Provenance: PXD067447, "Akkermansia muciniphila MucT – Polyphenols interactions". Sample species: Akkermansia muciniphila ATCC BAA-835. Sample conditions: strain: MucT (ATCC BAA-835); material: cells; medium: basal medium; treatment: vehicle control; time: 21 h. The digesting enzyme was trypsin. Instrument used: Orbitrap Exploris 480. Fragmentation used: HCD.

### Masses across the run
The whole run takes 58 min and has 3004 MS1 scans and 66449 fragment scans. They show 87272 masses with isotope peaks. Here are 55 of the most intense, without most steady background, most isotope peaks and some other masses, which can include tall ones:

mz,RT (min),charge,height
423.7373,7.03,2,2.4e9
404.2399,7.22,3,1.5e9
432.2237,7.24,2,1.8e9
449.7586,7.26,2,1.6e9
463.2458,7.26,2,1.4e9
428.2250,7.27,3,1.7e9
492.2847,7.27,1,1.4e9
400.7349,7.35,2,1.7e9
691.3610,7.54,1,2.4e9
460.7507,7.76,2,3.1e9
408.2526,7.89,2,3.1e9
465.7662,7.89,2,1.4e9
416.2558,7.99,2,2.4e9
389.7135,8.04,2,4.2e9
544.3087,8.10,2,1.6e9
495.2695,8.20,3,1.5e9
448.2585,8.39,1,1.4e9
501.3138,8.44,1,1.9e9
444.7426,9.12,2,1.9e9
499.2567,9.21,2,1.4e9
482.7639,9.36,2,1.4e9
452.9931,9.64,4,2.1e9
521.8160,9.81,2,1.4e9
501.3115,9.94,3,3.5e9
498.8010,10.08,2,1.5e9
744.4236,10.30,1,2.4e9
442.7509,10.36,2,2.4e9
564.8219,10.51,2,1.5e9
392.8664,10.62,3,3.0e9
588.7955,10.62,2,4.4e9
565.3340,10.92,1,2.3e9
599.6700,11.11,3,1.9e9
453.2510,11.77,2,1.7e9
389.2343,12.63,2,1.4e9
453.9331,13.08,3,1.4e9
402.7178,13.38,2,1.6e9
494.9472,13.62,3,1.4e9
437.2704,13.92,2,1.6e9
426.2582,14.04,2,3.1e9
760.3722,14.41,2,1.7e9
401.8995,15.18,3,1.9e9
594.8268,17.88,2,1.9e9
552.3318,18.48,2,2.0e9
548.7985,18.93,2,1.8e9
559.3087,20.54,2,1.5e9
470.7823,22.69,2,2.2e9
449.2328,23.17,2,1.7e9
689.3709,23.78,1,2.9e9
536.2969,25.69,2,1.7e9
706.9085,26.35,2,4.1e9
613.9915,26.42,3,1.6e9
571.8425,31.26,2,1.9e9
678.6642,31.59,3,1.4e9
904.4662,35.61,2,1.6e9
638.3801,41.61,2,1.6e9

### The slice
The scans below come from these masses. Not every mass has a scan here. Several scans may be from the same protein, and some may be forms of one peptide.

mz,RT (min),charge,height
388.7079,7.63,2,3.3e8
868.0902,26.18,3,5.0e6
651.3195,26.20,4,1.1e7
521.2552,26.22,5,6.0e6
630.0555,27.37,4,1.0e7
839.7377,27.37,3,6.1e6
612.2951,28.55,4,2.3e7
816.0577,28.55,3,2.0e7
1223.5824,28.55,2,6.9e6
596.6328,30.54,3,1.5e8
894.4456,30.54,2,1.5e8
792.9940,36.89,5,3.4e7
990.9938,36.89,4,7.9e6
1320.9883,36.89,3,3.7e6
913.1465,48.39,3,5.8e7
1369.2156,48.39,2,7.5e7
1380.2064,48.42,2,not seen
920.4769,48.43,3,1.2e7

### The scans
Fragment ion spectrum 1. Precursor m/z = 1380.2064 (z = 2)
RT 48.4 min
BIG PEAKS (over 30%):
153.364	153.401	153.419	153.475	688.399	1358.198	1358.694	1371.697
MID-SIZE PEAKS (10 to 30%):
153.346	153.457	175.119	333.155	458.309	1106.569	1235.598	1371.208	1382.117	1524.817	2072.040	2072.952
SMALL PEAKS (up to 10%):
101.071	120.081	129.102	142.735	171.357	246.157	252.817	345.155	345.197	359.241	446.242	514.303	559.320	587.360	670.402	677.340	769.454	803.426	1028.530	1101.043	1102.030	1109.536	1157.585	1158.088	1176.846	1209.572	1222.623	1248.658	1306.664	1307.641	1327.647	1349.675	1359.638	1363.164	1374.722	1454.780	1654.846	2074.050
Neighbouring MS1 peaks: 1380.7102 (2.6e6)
Assignments: y1+ +R (175.119) | y2+ +A (246.157) | y3+ +L (359.241) | y4+ +V (458.309) | y5+ +E (587.360) | y6+ +T (688.399) | y7+ +D (803.426) | y9+ +PQ (1028.530) | y14+ (1524.817) | y19++ (1101.043) | y20++ +L (1157.585) | b3+ +FGQ (333.155) | b4+ +L (446.242) | b5+ +L (559.320) | b7+ +PI (769.454) | b9+ +WE(na) (1106.569) | b10+ +E (1235.598) | b11+ +A (1306.664) | b18+ (2072.040) | precursor-H2O++ (1371.208) | precursor-NH3++ (1371.697) | immonium Q (101.071) | immonium F (120.081) | y20++ iso1 (1158.088)
What it could be:
* FGQLLPIWEEAPNLTPQDTEVLAR + a sodium ion in place of a proton (+21.982 Da) (site open), highly likely
Protein: Twitching motility protein (Amuc_0165, B2ULW5)

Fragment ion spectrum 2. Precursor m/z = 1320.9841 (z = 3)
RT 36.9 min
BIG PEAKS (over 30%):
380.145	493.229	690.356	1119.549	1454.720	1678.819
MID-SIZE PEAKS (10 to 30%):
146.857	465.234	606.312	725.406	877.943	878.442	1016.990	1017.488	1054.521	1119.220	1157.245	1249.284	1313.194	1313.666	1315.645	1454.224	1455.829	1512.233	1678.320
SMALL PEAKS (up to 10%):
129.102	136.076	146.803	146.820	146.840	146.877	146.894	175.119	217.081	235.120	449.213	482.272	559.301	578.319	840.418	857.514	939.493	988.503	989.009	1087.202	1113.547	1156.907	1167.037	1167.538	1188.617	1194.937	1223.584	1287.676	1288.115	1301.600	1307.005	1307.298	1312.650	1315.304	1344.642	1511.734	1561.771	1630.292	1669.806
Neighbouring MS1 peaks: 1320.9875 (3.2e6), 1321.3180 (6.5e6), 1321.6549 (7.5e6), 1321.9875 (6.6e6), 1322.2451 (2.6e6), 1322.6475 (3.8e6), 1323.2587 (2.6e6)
Assignments: y1+ +R (175.119) | y4+ +PTW (559.301) | y12++ (725.406) | y15++ +CSD (877.943) | y17++ +YD (1016.990) | y20++ +GQD (1167.037) | y21++ +L (1223.584) | y25++ (1454.224) | y26++ +D (1511.734) | y29++ +PHV (1678.320) | b2+ +SE (217.081) | b3+ +Y (380.145) | b4+ +I (493.229) | b5+ +L (606.312) | b7+ +PH (840.418) | b8+ +V (939.493) | b9+ +D (1054.521) | y29-NH3++ (1669.806) | a4+ (465.234) | a5+ (578.319) | precursor-NH3+++ (1315.304) | internal-PHVD (449.213) | immonium Y (136.076) | y15++ iso1 (878.442) | y17++ iso1 (1017.488) | y20++ iso1 (1167.538) | precursor-NH3+++ iso1 (1315.645) | y25++ iso1 (1454.720) | y26++ iso1 (1512.233)
What it could be:
* SEYILPHVDGYLKLGQDYDCSDIHLAVNSRPTWR, highly likely
Protein: Twitching motility protein (Amuc_0165, B2ULW5)

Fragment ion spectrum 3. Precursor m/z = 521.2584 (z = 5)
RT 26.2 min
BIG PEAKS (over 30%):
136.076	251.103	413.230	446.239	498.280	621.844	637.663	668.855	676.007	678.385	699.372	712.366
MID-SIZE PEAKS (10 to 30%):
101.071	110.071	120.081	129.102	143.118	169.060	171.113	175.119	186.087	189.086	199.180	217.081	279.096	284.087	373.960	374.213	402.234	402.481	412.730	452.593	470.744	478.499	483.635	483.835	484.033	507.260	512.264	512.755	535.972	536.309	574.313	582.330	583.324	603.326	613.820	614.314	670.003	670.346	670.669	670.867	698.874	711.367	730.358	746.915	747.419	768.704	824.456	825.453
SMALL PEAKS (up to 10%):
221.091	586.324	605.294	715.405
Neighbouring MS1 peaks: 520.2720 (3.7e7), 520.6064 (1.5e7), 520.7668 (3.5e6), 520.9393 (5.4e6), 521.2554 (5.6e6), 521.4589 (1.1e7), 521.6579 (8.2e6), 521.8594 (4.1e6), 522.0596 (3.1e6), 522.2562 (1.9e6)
Assignments: y1+ +R (175.119) | y5+ (715.405) | y9++ (586.324) | y10++ +A (621.844) | y11++ +L (678.385) | y11+++ (452.593) | y12++ +H (746.915) | y12+++ (498.280) | y13+++ +I (535.972) | y14+++ +D (574.313) | y15+++ +S (603.326) | y16+++ +C (637.663) | y17+++ +D (676.007) | y18+++ +Y (730.358) | y19+++ +D (768.704) | b2+ +LG (171.113) | a2+ (143.118) | immonium Q (101.071) | immonium H (110.071) | immonium Y (136.076) | y13+++ iso1 (536.309) | y12++ iso1 (747.419)
What it could be:
* LGQDYDCSDIHLAVNSRPTWRR, almost certain
Protein: Twitching motility protein (Amuc_0165, B2ULW5)

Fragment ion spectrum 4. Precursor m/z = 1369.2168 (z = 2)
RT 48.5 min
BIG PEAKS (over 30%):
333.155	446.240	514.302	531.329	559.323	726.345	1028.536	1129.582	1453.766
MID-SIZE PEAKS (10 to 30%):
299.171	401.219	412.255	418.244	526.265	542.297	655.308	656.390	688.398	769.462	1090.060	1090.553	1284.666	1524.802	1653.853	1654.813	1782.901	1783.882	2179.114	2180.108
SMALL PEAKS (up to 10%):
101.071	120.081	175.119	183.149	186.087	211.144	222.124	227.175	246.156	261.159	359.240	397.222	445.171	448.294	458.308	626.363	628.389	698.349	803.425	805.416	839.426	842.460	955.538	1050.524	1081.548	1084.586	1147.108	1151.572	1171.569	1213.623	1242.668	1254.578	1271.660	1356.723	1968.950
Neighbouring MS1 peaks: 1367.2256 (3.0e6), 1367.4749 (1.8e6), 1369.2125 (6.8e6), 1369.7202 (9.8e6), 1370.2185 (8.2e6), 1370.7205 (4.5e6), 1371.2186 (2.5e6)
Relative to scan 1, this peptide measures about 21.98 Da lighter. Shared peaks include that scan's y1+, y2+, y3+, y4+, y6+, y7+, y9+ and y14+. Shifted by that mass, divided by the ion's charge: scan 1's b9+ to 1084.586, b10+ to 1213.623, b11+ to 1284.666, y19++ to 1090.060.
Assignments: y1+ +R (175.119) | y2+ +A (246.156) | y3+ +L (359.240) | y4+ +V (458.308) | y6+ +TE (688.398) | y7+ +D (803.425) | y9+ +PQ (1028.536) | y10+ +T (1129.582) | y11+ +L (1242.668) | y12+ +N (1356.723) | y13+ +P (1453.766) | y14+ +A (1524.802) | y15+ +E (1653.853) | y16+ +E (1782.901) | y17+ +W (1968.950) | y19+ +PI (2179.114) | y19++ (1090.060) | b3+ +FGQ (333.155) | b4+ +L (446.240) | b5+ +L (559.323) | b7+ +PI (769.462) | b8+ +W (955.538) | b9+ +E (1084.586) | b10+ +E (1213.623) | b11+ +A (1284.666) | y19-NH3++ (1081.548) | b5-NH3+ (542.297) | a4+ (418.244) | a5+ (531.329) | internal-LP-CO (183.149) | internal-GQ (186.087) | internal-LP (211.144) | internal-LL (227.175) | internal-GQL (299.171) | internal-PIW (397.222) | internal-GQLL (412.255) | internal-WEE (445.171) | internal-PIWE (526.265) | internal-PIWEE (655.308) | internal-PIWEEA (726.345) | immonium Q (101.071) | immonium F (120.081) | y19++ iso1 (1090.553) | y19+ iso1 (2180.108)
What it could be:
* FGQLLPIWEEAPNLTPQDTEVLAR, almost certain
Protein: Twitching motility protein (Amuc_0165, B2ULW5)

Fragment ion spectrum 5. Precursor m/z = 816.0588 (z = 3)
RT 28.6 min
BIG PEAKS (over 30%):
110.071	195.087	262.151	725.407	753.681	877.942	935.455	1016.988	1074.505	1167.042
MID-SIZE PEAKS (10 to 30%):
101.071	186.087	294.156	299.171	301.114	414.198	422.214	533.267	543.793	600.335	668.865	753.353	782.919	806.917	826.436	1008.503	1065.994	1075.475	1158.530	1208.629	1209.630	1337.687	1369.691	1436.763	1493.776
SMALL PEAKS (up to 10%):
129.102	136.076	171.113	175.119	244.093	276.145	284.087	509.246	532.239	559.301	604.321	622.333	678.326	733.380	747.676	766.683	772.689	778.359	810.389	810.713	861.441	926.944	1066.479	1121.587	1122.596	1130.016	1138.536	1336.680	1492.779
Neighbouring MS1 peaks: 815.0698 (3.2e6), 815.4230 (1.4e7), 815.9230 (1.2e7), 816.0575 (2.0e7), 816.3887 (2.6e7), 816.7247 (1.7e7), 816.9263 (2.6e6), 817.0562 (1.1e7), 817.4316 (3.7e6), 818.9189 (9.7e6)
Compared with scan 3, the neutral mass is about 156.10 Da lighter. The peaks in common include scan 3's b2+ and y1+. Shifted by that mass, divided by the ion's charge: that scan's y5+ to 559.301 (y4+ here), y10++ to 543.793 (y9++ here), y11++ to 600.335 (y10++ here), y12++ to 668.865 (y11++ here).
Assignments: y1+ +R (175.119) | y4+ +PTW (559.301) | y9++ (543.793) | y10++ +L (600.335) | y11++ +H (668.865) | y12++ +I (725.407) | y13++ +D (782.919) | y14++ +S (826.436) | y15++ +C (877.942) | y16++ +D (935.455) | y17++ +Y (1016.988) | y18++ +D (1074.505) | y19++ +Q (1138.536) | y20++ +G (1167.042) | y20+++ (778.359) | b2+ +LG (171.113) | b3+ +Q (299.171) | b4+ +D (414.198) | y16-NH3++ (926.944) | y18-NH3++ (1065.994) | y19-NH3++ (1130.016) | y20-NH3++ (1158.530) | internal-GQ (186.087) | internal-QD (244.093) | internal-GQD (301.114) | immonium Q (101.071) | immonium H (110.071) | immonium Y (136.076)
What it could be:
* LGQDYDCSDIHLAVNSRPTWR, almost certain
Protein: Twitching motility protein (Amuc_0165, B2ULW5)
Another precursor seems to contribute: HGVQSIFQTVGVDSR/2 at m/z 815.42, with b2+ (195.087) | y2+ (262.151) | b3+ (294.156) | b4+ (422.214) | b5+ (509.246) | y5+ (533.267) | b6+ (622.333) | y7+ (733.380) | y8+ (861.441) | y10+ (1121.587) | y11+ (1208.629) | y12+ (1336.680) | y14+ (1492.779)

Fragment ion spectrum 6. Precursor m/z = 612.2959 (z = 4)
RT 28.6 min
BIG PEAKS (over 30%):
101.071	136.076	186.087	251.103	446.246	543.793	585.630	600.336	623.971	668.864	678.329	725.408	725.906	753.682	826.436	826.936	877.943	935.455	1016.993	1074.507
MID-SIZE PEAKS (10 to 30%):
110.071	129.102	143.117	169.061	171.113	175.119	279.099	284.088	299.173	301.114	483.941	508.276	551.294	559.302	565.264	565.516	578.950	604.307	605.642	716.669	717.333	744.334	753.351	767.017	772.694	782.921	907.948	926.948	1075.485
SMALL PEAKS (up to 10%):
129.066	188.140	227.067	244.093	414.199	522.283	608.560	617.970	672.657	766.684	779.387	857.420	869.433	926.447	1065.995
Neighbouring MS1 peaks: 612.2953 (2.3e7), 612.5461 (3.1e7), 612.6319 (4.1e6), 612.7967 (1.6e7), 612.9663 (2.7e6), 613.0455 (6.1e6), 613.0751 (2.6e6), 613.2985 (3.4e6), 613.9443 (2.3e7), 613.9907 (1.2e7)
The same neutral mass as scan 5, in a different charge state and at about the same time. Shared peaks include scan 5's y11++, y12++, y13++, y14++, y15++, y16++, y17++ and y18++.
Assignments: y1+ +R (175.119) | y4+ +PTW (559.302) | y8++ (508.276) | y9++ +A (543.793) | y10++ +L (600.336) | y11++ +H (668.864) | y11+++ (446.246) | y12++ +I (725.408) | y12+++ (483.941) | y13++ +D (782.921) | y13+++ (522.283) | y14++ +S (826.436) | y14+++ (551.294) | y15++ +C (877.943) | y15+++ (585.630) | y16++ +D (935.455) | y16+++ (623.971) | y17++ +Y (1016.993) | y17+++ (678.329) | y18++ +D (1074.507) | y18+++ (716.669) | b2+ +LG (171.113) | b3+ +Q (299.173) | b4+ +D (414.199) | y15-NH3++ (869.433) | y16-H2O++ (926.447) | y16-NH3++ (926.948) | y18-NH3++ (1065.995) | a2+ (143.117) | internal-GQ (186.087) | internal-QD (244.093) | internal-DY-CO (251.103) | internal-DY (279.099) | internal-GQD (301.114) | immonium Q (101.071) | immonium H (110.071) | immonium Y (136.076) | y12++ iso1 (725.906) | y14++ iso1 (826.936)
What it could be:
* LGQDYDCSDIHLAVNSRPTWR, almost certain
Protein: Twitching motility protein (Amuc_0165, B2ULW5)

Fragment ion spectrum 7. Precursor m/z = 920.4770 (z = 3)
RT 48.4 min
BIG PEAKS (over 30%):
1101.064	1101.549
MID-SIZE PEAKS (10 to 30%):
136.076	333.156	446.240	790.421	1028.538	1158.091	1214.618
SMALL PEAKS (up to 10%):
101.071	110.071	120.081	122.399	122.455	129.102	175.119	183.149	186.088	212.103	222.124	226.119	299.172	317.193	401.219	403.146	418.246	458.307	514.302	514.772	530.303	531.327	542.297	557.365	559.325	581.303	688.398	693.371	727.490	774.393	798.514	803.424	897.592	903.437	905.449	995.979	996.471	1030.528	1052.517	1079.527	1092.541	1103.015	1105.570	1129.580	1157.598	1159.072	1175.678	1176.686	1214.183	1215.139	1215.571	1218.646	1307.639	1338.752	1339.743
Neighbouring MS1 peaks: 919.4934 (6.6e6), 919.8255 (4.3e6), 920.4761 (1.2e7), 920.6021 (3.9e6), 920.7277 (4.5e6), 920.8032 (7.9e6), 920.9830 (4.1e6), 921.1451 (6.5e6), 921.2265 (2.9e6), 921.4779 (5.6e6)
Assignments: y1+ +R (175.119) | y4+ +VLA (458.307) | y6+ +TE (688.398) | y7+ +D (803.424) | y9+ +PQ (1028.538) | y9++ (514.772) | y10+ +T (1129.580) | y17++ (995.979) | y18++ +I (1052.517) | y20++ +LP (1157.598) | b3+ +FGQ (333.156) | b4+ +L (446.240) | b5+ +L (559.325) | y19-NH3++ (1092.541) | b5-NH3+ (542.297) | a4+ (418.246) | a5+ (531.327) | internal-GQL (299.172) | immonium Q (101.071) | immonium F (120.081)
What it could be:
* FGQLLPIWEEAPNLTPQDTEVLAR + a sodium ion in place of a proton (+21.982 Da) (site open), about even
Protein: Twitching motility protein (Amuc_0165, B2ULW5), if the peptide is right

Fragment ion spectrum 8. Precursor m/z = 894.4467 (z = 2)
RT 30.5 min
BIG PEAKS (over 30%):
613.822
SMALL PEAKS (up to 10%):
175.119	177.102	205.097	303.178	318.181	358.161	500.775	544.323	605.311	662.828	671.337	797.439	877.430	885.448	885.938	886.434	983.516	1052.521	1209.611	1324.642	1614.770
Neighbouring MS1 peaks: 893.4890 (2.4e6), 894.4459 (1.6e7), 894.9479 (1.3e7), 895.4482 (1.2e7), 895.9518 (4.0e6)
Assignments: y1+ +R (175.119) | y2+ +Q (303.178) | y4+ +LQ (544.323) | y7++ +WNR (500.775) | y9++ +PE (613.822) | y10++ +D (671.337) | b2+ +GF (205.097) | b3+ +L (318.181) | y6-NH3+ (797.439) | y7-NH3+ (983.516) | y9-NH3+ (1209.611) | y9-NH3++ (605.311) | y10-NH3+ (1324.642) | y10-NH3++ (662.828) | a2+ (177.102) | precursor-H2O++ (885.448) | precursor-NH3++ (885.938) | internal-LED (358.161) | precursor-NH3++ iso1 (886.434)
What it could be:
* GFLEDPEWNRLQQR, almost certain
Protein: Twitching motility protein (Amuc_0165, B2ULW5)

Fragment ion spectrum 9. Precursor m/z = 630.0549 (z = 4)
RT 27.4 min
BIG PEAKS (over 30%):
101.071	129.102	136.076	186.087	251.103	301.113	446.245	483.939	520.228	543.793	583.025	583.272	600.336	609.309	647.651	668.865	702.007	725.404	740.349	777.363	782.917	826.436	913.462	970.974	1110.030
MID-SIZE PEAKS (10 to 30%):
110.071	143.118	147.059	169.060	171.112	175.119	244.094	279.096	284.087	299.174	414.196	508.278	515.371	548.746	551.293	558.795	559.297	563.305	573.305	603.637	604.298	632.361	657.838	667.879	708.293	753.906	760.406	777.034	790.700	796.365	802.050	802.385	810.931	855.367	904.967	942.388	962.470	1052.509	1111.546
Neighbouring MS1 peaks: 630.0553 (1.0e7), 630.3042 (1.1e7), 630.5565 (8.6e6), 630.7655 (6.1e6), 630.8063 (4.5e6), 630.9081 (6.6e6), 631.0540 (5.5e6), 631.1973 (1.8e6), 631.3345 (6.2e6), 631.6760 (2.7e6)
Against scan 5, the neutral mass is about 71.04 Da heavier. The peaks in common include that scan's y1+, y4+, y9++, y10++, y11++, y12++, y13++ and y14++. Shifted by that mass, divided by the ion's charge: that scan's y15++ to 913.462, y16++ to 970.974, y17++ to 1052.509, y18++ to 1110.030, y20+++ to 802.050.
Assignments: y1+ +R (175.119) | y4+ +PTW (559.297) | y8++ (508.278) | y9++ +A (543.793) | y10++ +L (600.336) | y11++ +H (668.865) | y11+++ (446.245) | y12++ +I (725.404) | y12+++ (483.939) | y13++ +D (782.917) | y14++ +S (826.436) | y14+++ (551.293) | y15++ +C(pam) (913.462) | y15+++ (609.309) | y16++ +D (970.974) | y16+++ (647.651) | y17++ +Y (1052.509) | y17+++ (702.007) | y18++ +D (1110.030) | y18+++ (740.349) | y20+++ +GQ (802.050) | b2+ +LG (171.112) | b3+ +Q (299.174) | b4+ +D (414.196) | y16-NH3++ (962.470) | a2+ (143.118) | internal-GQ (186.087) | internal-QD (244.094) | internal-DY-CO (251.103) | internal-DY (279.096) | internal-GQD (301.113) | immonium Q (101.071) | immonium H (110.071) | immonium Y (136.076) | y20+++ iso1 (802.385)
What it could be:
* LGQDYDC(pam)SDIHLAVNSRPTWR, highly likely
Protein: Twitching motility protein (Amuc_0165, B2ULW5)

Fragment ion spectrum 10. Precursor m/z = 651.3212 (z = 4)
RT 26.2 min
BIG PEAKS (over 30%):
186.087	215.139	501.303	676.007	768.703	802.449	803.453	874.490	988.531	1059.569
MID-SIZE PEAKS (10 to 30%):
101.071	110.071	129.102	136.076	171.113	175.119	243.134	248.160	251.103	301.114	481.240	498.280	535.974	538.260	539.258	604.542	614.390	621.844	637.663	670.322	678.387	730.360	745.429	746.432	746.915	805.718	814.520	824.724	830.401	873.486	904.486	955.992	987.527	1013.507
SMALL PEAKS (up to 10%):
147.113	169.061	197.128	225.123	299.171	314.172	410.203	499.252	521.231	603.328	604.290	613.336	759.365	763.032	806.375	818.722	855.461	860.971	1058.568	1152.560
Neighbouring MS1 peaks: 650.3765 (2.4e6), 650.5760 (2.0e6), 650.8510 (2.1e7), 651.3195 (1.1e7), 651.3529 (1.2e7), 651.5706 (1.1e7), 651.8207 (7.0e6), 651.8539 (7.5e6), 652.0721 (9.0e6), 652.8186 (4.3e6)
The same neutral mass as scan 3, in a different charge state and at about the same time. The peaks in common include scan 3's y12++, y12+++, y13+++, y15+++, y16+++, y17+++, y18+++ and y19+++.
Assignments: y1+ +R (175.119) | y10++ (621.844) | y11++ +L (678.387) | y12++ +H (746.915) | y12+++ (498.280) | y13++ +I (803.453) | y13+++ (535.974) | y14++ +D (860.971) | y15++ +S (904.486) | y15+++ (603.328) | y16++ +C (955.992) | y16+++ (637.663) | y17++ +D (1013.507) | y17+++ (676.007) | y18+++ +Y (730.360) | y19++ +D (1152.560) | y19+++ (768.703) | y21+++ +GQ (830.401) | b2+ +LG (171.113) | b3+ +Q (299.171) | y10-NH3++ (613.336) | internal-GQD (301.114) | immonium Q (101.071) | immonium H (110.071) | immonium Y (136.076)
What it could be:
* LGQDYDCSDIHLAVNSRPTWRR, almost certain
Protein: Twitching motility protein (Amuc_0165, B2ULW5)
Another precursor seems to contribute: ELANAGMIPGVTK/2 at m/z 650.85, with y1+ (147.113) | b2+ (243.134) | y2+ (248.160) | b3+ (314.172) | b5+ (499.252) | y5+ (501.303) | y6+ (614.390) | y7+ (745.429) | y8+ (802.449) | y9+ (873.486) | y10+ (987.527) | y11+ (1058.568)

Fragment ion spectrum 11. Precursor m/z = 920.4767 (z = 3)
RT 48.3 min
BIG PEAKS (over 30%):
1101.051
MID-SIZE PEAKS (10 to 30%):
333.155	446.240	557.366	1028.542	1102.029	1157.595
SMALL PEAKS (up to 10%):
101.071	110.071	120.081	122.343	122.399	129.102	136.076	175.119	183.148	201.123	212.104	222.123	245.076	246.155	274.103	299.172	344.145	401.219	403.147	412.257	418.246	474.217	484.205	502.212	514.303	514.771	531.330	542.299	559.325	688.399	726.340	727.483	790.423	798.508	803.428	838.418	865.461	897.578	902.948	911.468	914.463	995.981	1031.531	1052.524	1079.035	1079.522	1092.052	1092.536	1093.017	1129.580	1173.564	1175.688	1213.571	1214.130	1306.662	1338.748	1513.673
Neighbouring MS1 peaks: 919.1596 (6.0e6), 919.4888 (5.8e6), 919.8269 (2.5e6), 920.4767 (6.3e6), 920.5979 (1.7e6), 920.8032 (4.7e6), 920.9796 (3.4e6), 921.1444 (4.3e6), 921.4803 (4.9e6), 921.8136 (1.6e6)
Same neutral mass as scan 1, at another charge and at about the same time. A modification may sit on another residue here, which would move the fragments between the two sites. The peaks in common include scan 1's b11+, y1+, y2+, y6+, y7+, y9+, y19++ and y20++.
Assignments: y1+ +R (175.119) | y2+ +A (246.155) | y6+ (688.399) | y7+ +D (803.428) | y9+ +PQ (1028.542) | y9++ (514.771) | y10+ +T (1129.580) | y15++ (838.418) | y16++ +E (902.948) | y17++ +W (995.981) | y18++ +I (1052.524) | y19++ +P (1101.051) | y20++ +L (1157.595) | y21++ +L (1214.130) | b3+ +FGQ (333.155) | b4+ +L (446.240) | b5+ +L (559.325) | b11+ (1306.662) | y19-H2O++ (1092.052) | y19-NH3++ (1092.536) | b5-NH3+ (542.299) | a4+ (418.246) | a5+ (531.330) | precursor-H2O+++ (914.463) | internal-PN (212.104) | internal-GQL (299.172) | internal-GQLL (412.257) | immonium Q (101.071) | immonium F (120.081)
What it could be:
* FGQLLPIWEEAPNLTPQDTEVLAR, carrying a sodium ion in place of a proton (+21.982 Da) at an undetermined site, highly likely
Protein: Twitching motility protein (Amuc_0165, B2ULW5)

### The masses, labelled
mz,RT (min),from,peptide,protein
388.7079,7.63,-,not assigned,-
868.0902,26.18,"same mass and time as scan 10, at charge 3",LGQDYDCSDIHLAVNSRPTWRR,Twitching motility protein (B2ULW5)
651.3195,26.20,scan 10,LGQDYDCSDIHLAVNSRPTWRR,Twitching motility protein (B2ULW5)
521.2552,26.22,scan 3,LGQDYDCSDIHLAVNSRPTWRR,Twitching motility protein (B2ULW5)
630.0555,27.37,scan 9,LGQDYDC(pam)SDIHLAVNSRPTWR,Twitching motility protein (B2ULW5)
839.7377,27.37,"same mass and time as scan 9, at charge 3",LGQDYDC(pam)SDIHLAVNSRPTWR,Twitching motility protein (B2ULW5)
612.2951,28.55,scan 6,LGQDYDCSDIHLAVNSRPTWR,Twitching motility protein (B2ULW5)
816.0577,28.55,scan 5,LGQDYDCSDIHLAVNSRPTWR,Twitching motility protein (B2ULW5)
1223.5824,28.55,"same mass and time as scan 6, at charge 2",LGQDYDCSDIHLAVNSRPTWR,Twitching motility protein (B2ULW5)
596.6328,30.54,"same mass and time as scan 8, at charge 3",GFLEDPEWNRLQQR,Twitching motility protein (B2ULW5)
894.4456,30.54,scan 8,GFLEDPEWNRLQQR,Twitching motility protein (B2ULW5)
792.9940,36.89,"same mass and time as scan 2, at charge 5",SEYILPHVDGYLKLGQDYDCSDIHLAVNSRPTWR,Twitching motility protein (B2ULW5)
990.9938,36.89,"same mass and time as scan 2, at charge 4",SEYILPHVDGYLKLGQDYDCSDIHLAVNSRPTWR,Twitching motility protein (B2ULW5)
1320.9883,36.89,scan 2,SEYILPHVDGYLKLGQDYDCSDIHLAVNSRPTWR,Twitching motility protein (B2ULW5)
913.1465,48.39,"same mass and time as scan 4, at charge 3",FGQLLPIWEEAPNLTPQDTEVLAR,Twitching motility protein (B2ULW5)
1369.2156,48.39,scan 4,FGQLLPIWEEAPNLTPQDTEVLAR,Twitching motility protein (B2ULW5)
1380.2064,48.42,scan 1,"FGQLLPIWEEAPNLTPQDTEVLAR, carrying a sodium ion in place of a proton (+21.982 Da) at an undetermined site",Twitching motility protein (B2ULW5)
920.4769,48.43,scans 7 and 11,FGQLLPIWEEAPNLTPQDTEVLAR with a sodium ion in place of a proton (+21.982 Da); the site is not settled,Twitching motility protein (B2ULW5)

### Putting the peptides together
- Scans 1, 2, 3, 4, 5, 6, 8, 9, 10 and 11: 5 peptides of Twitching motility protein (Amuc_0165, B2ULW5). These scans cover residues 2-74 of its 360 residues. Scan 7 may belong here too.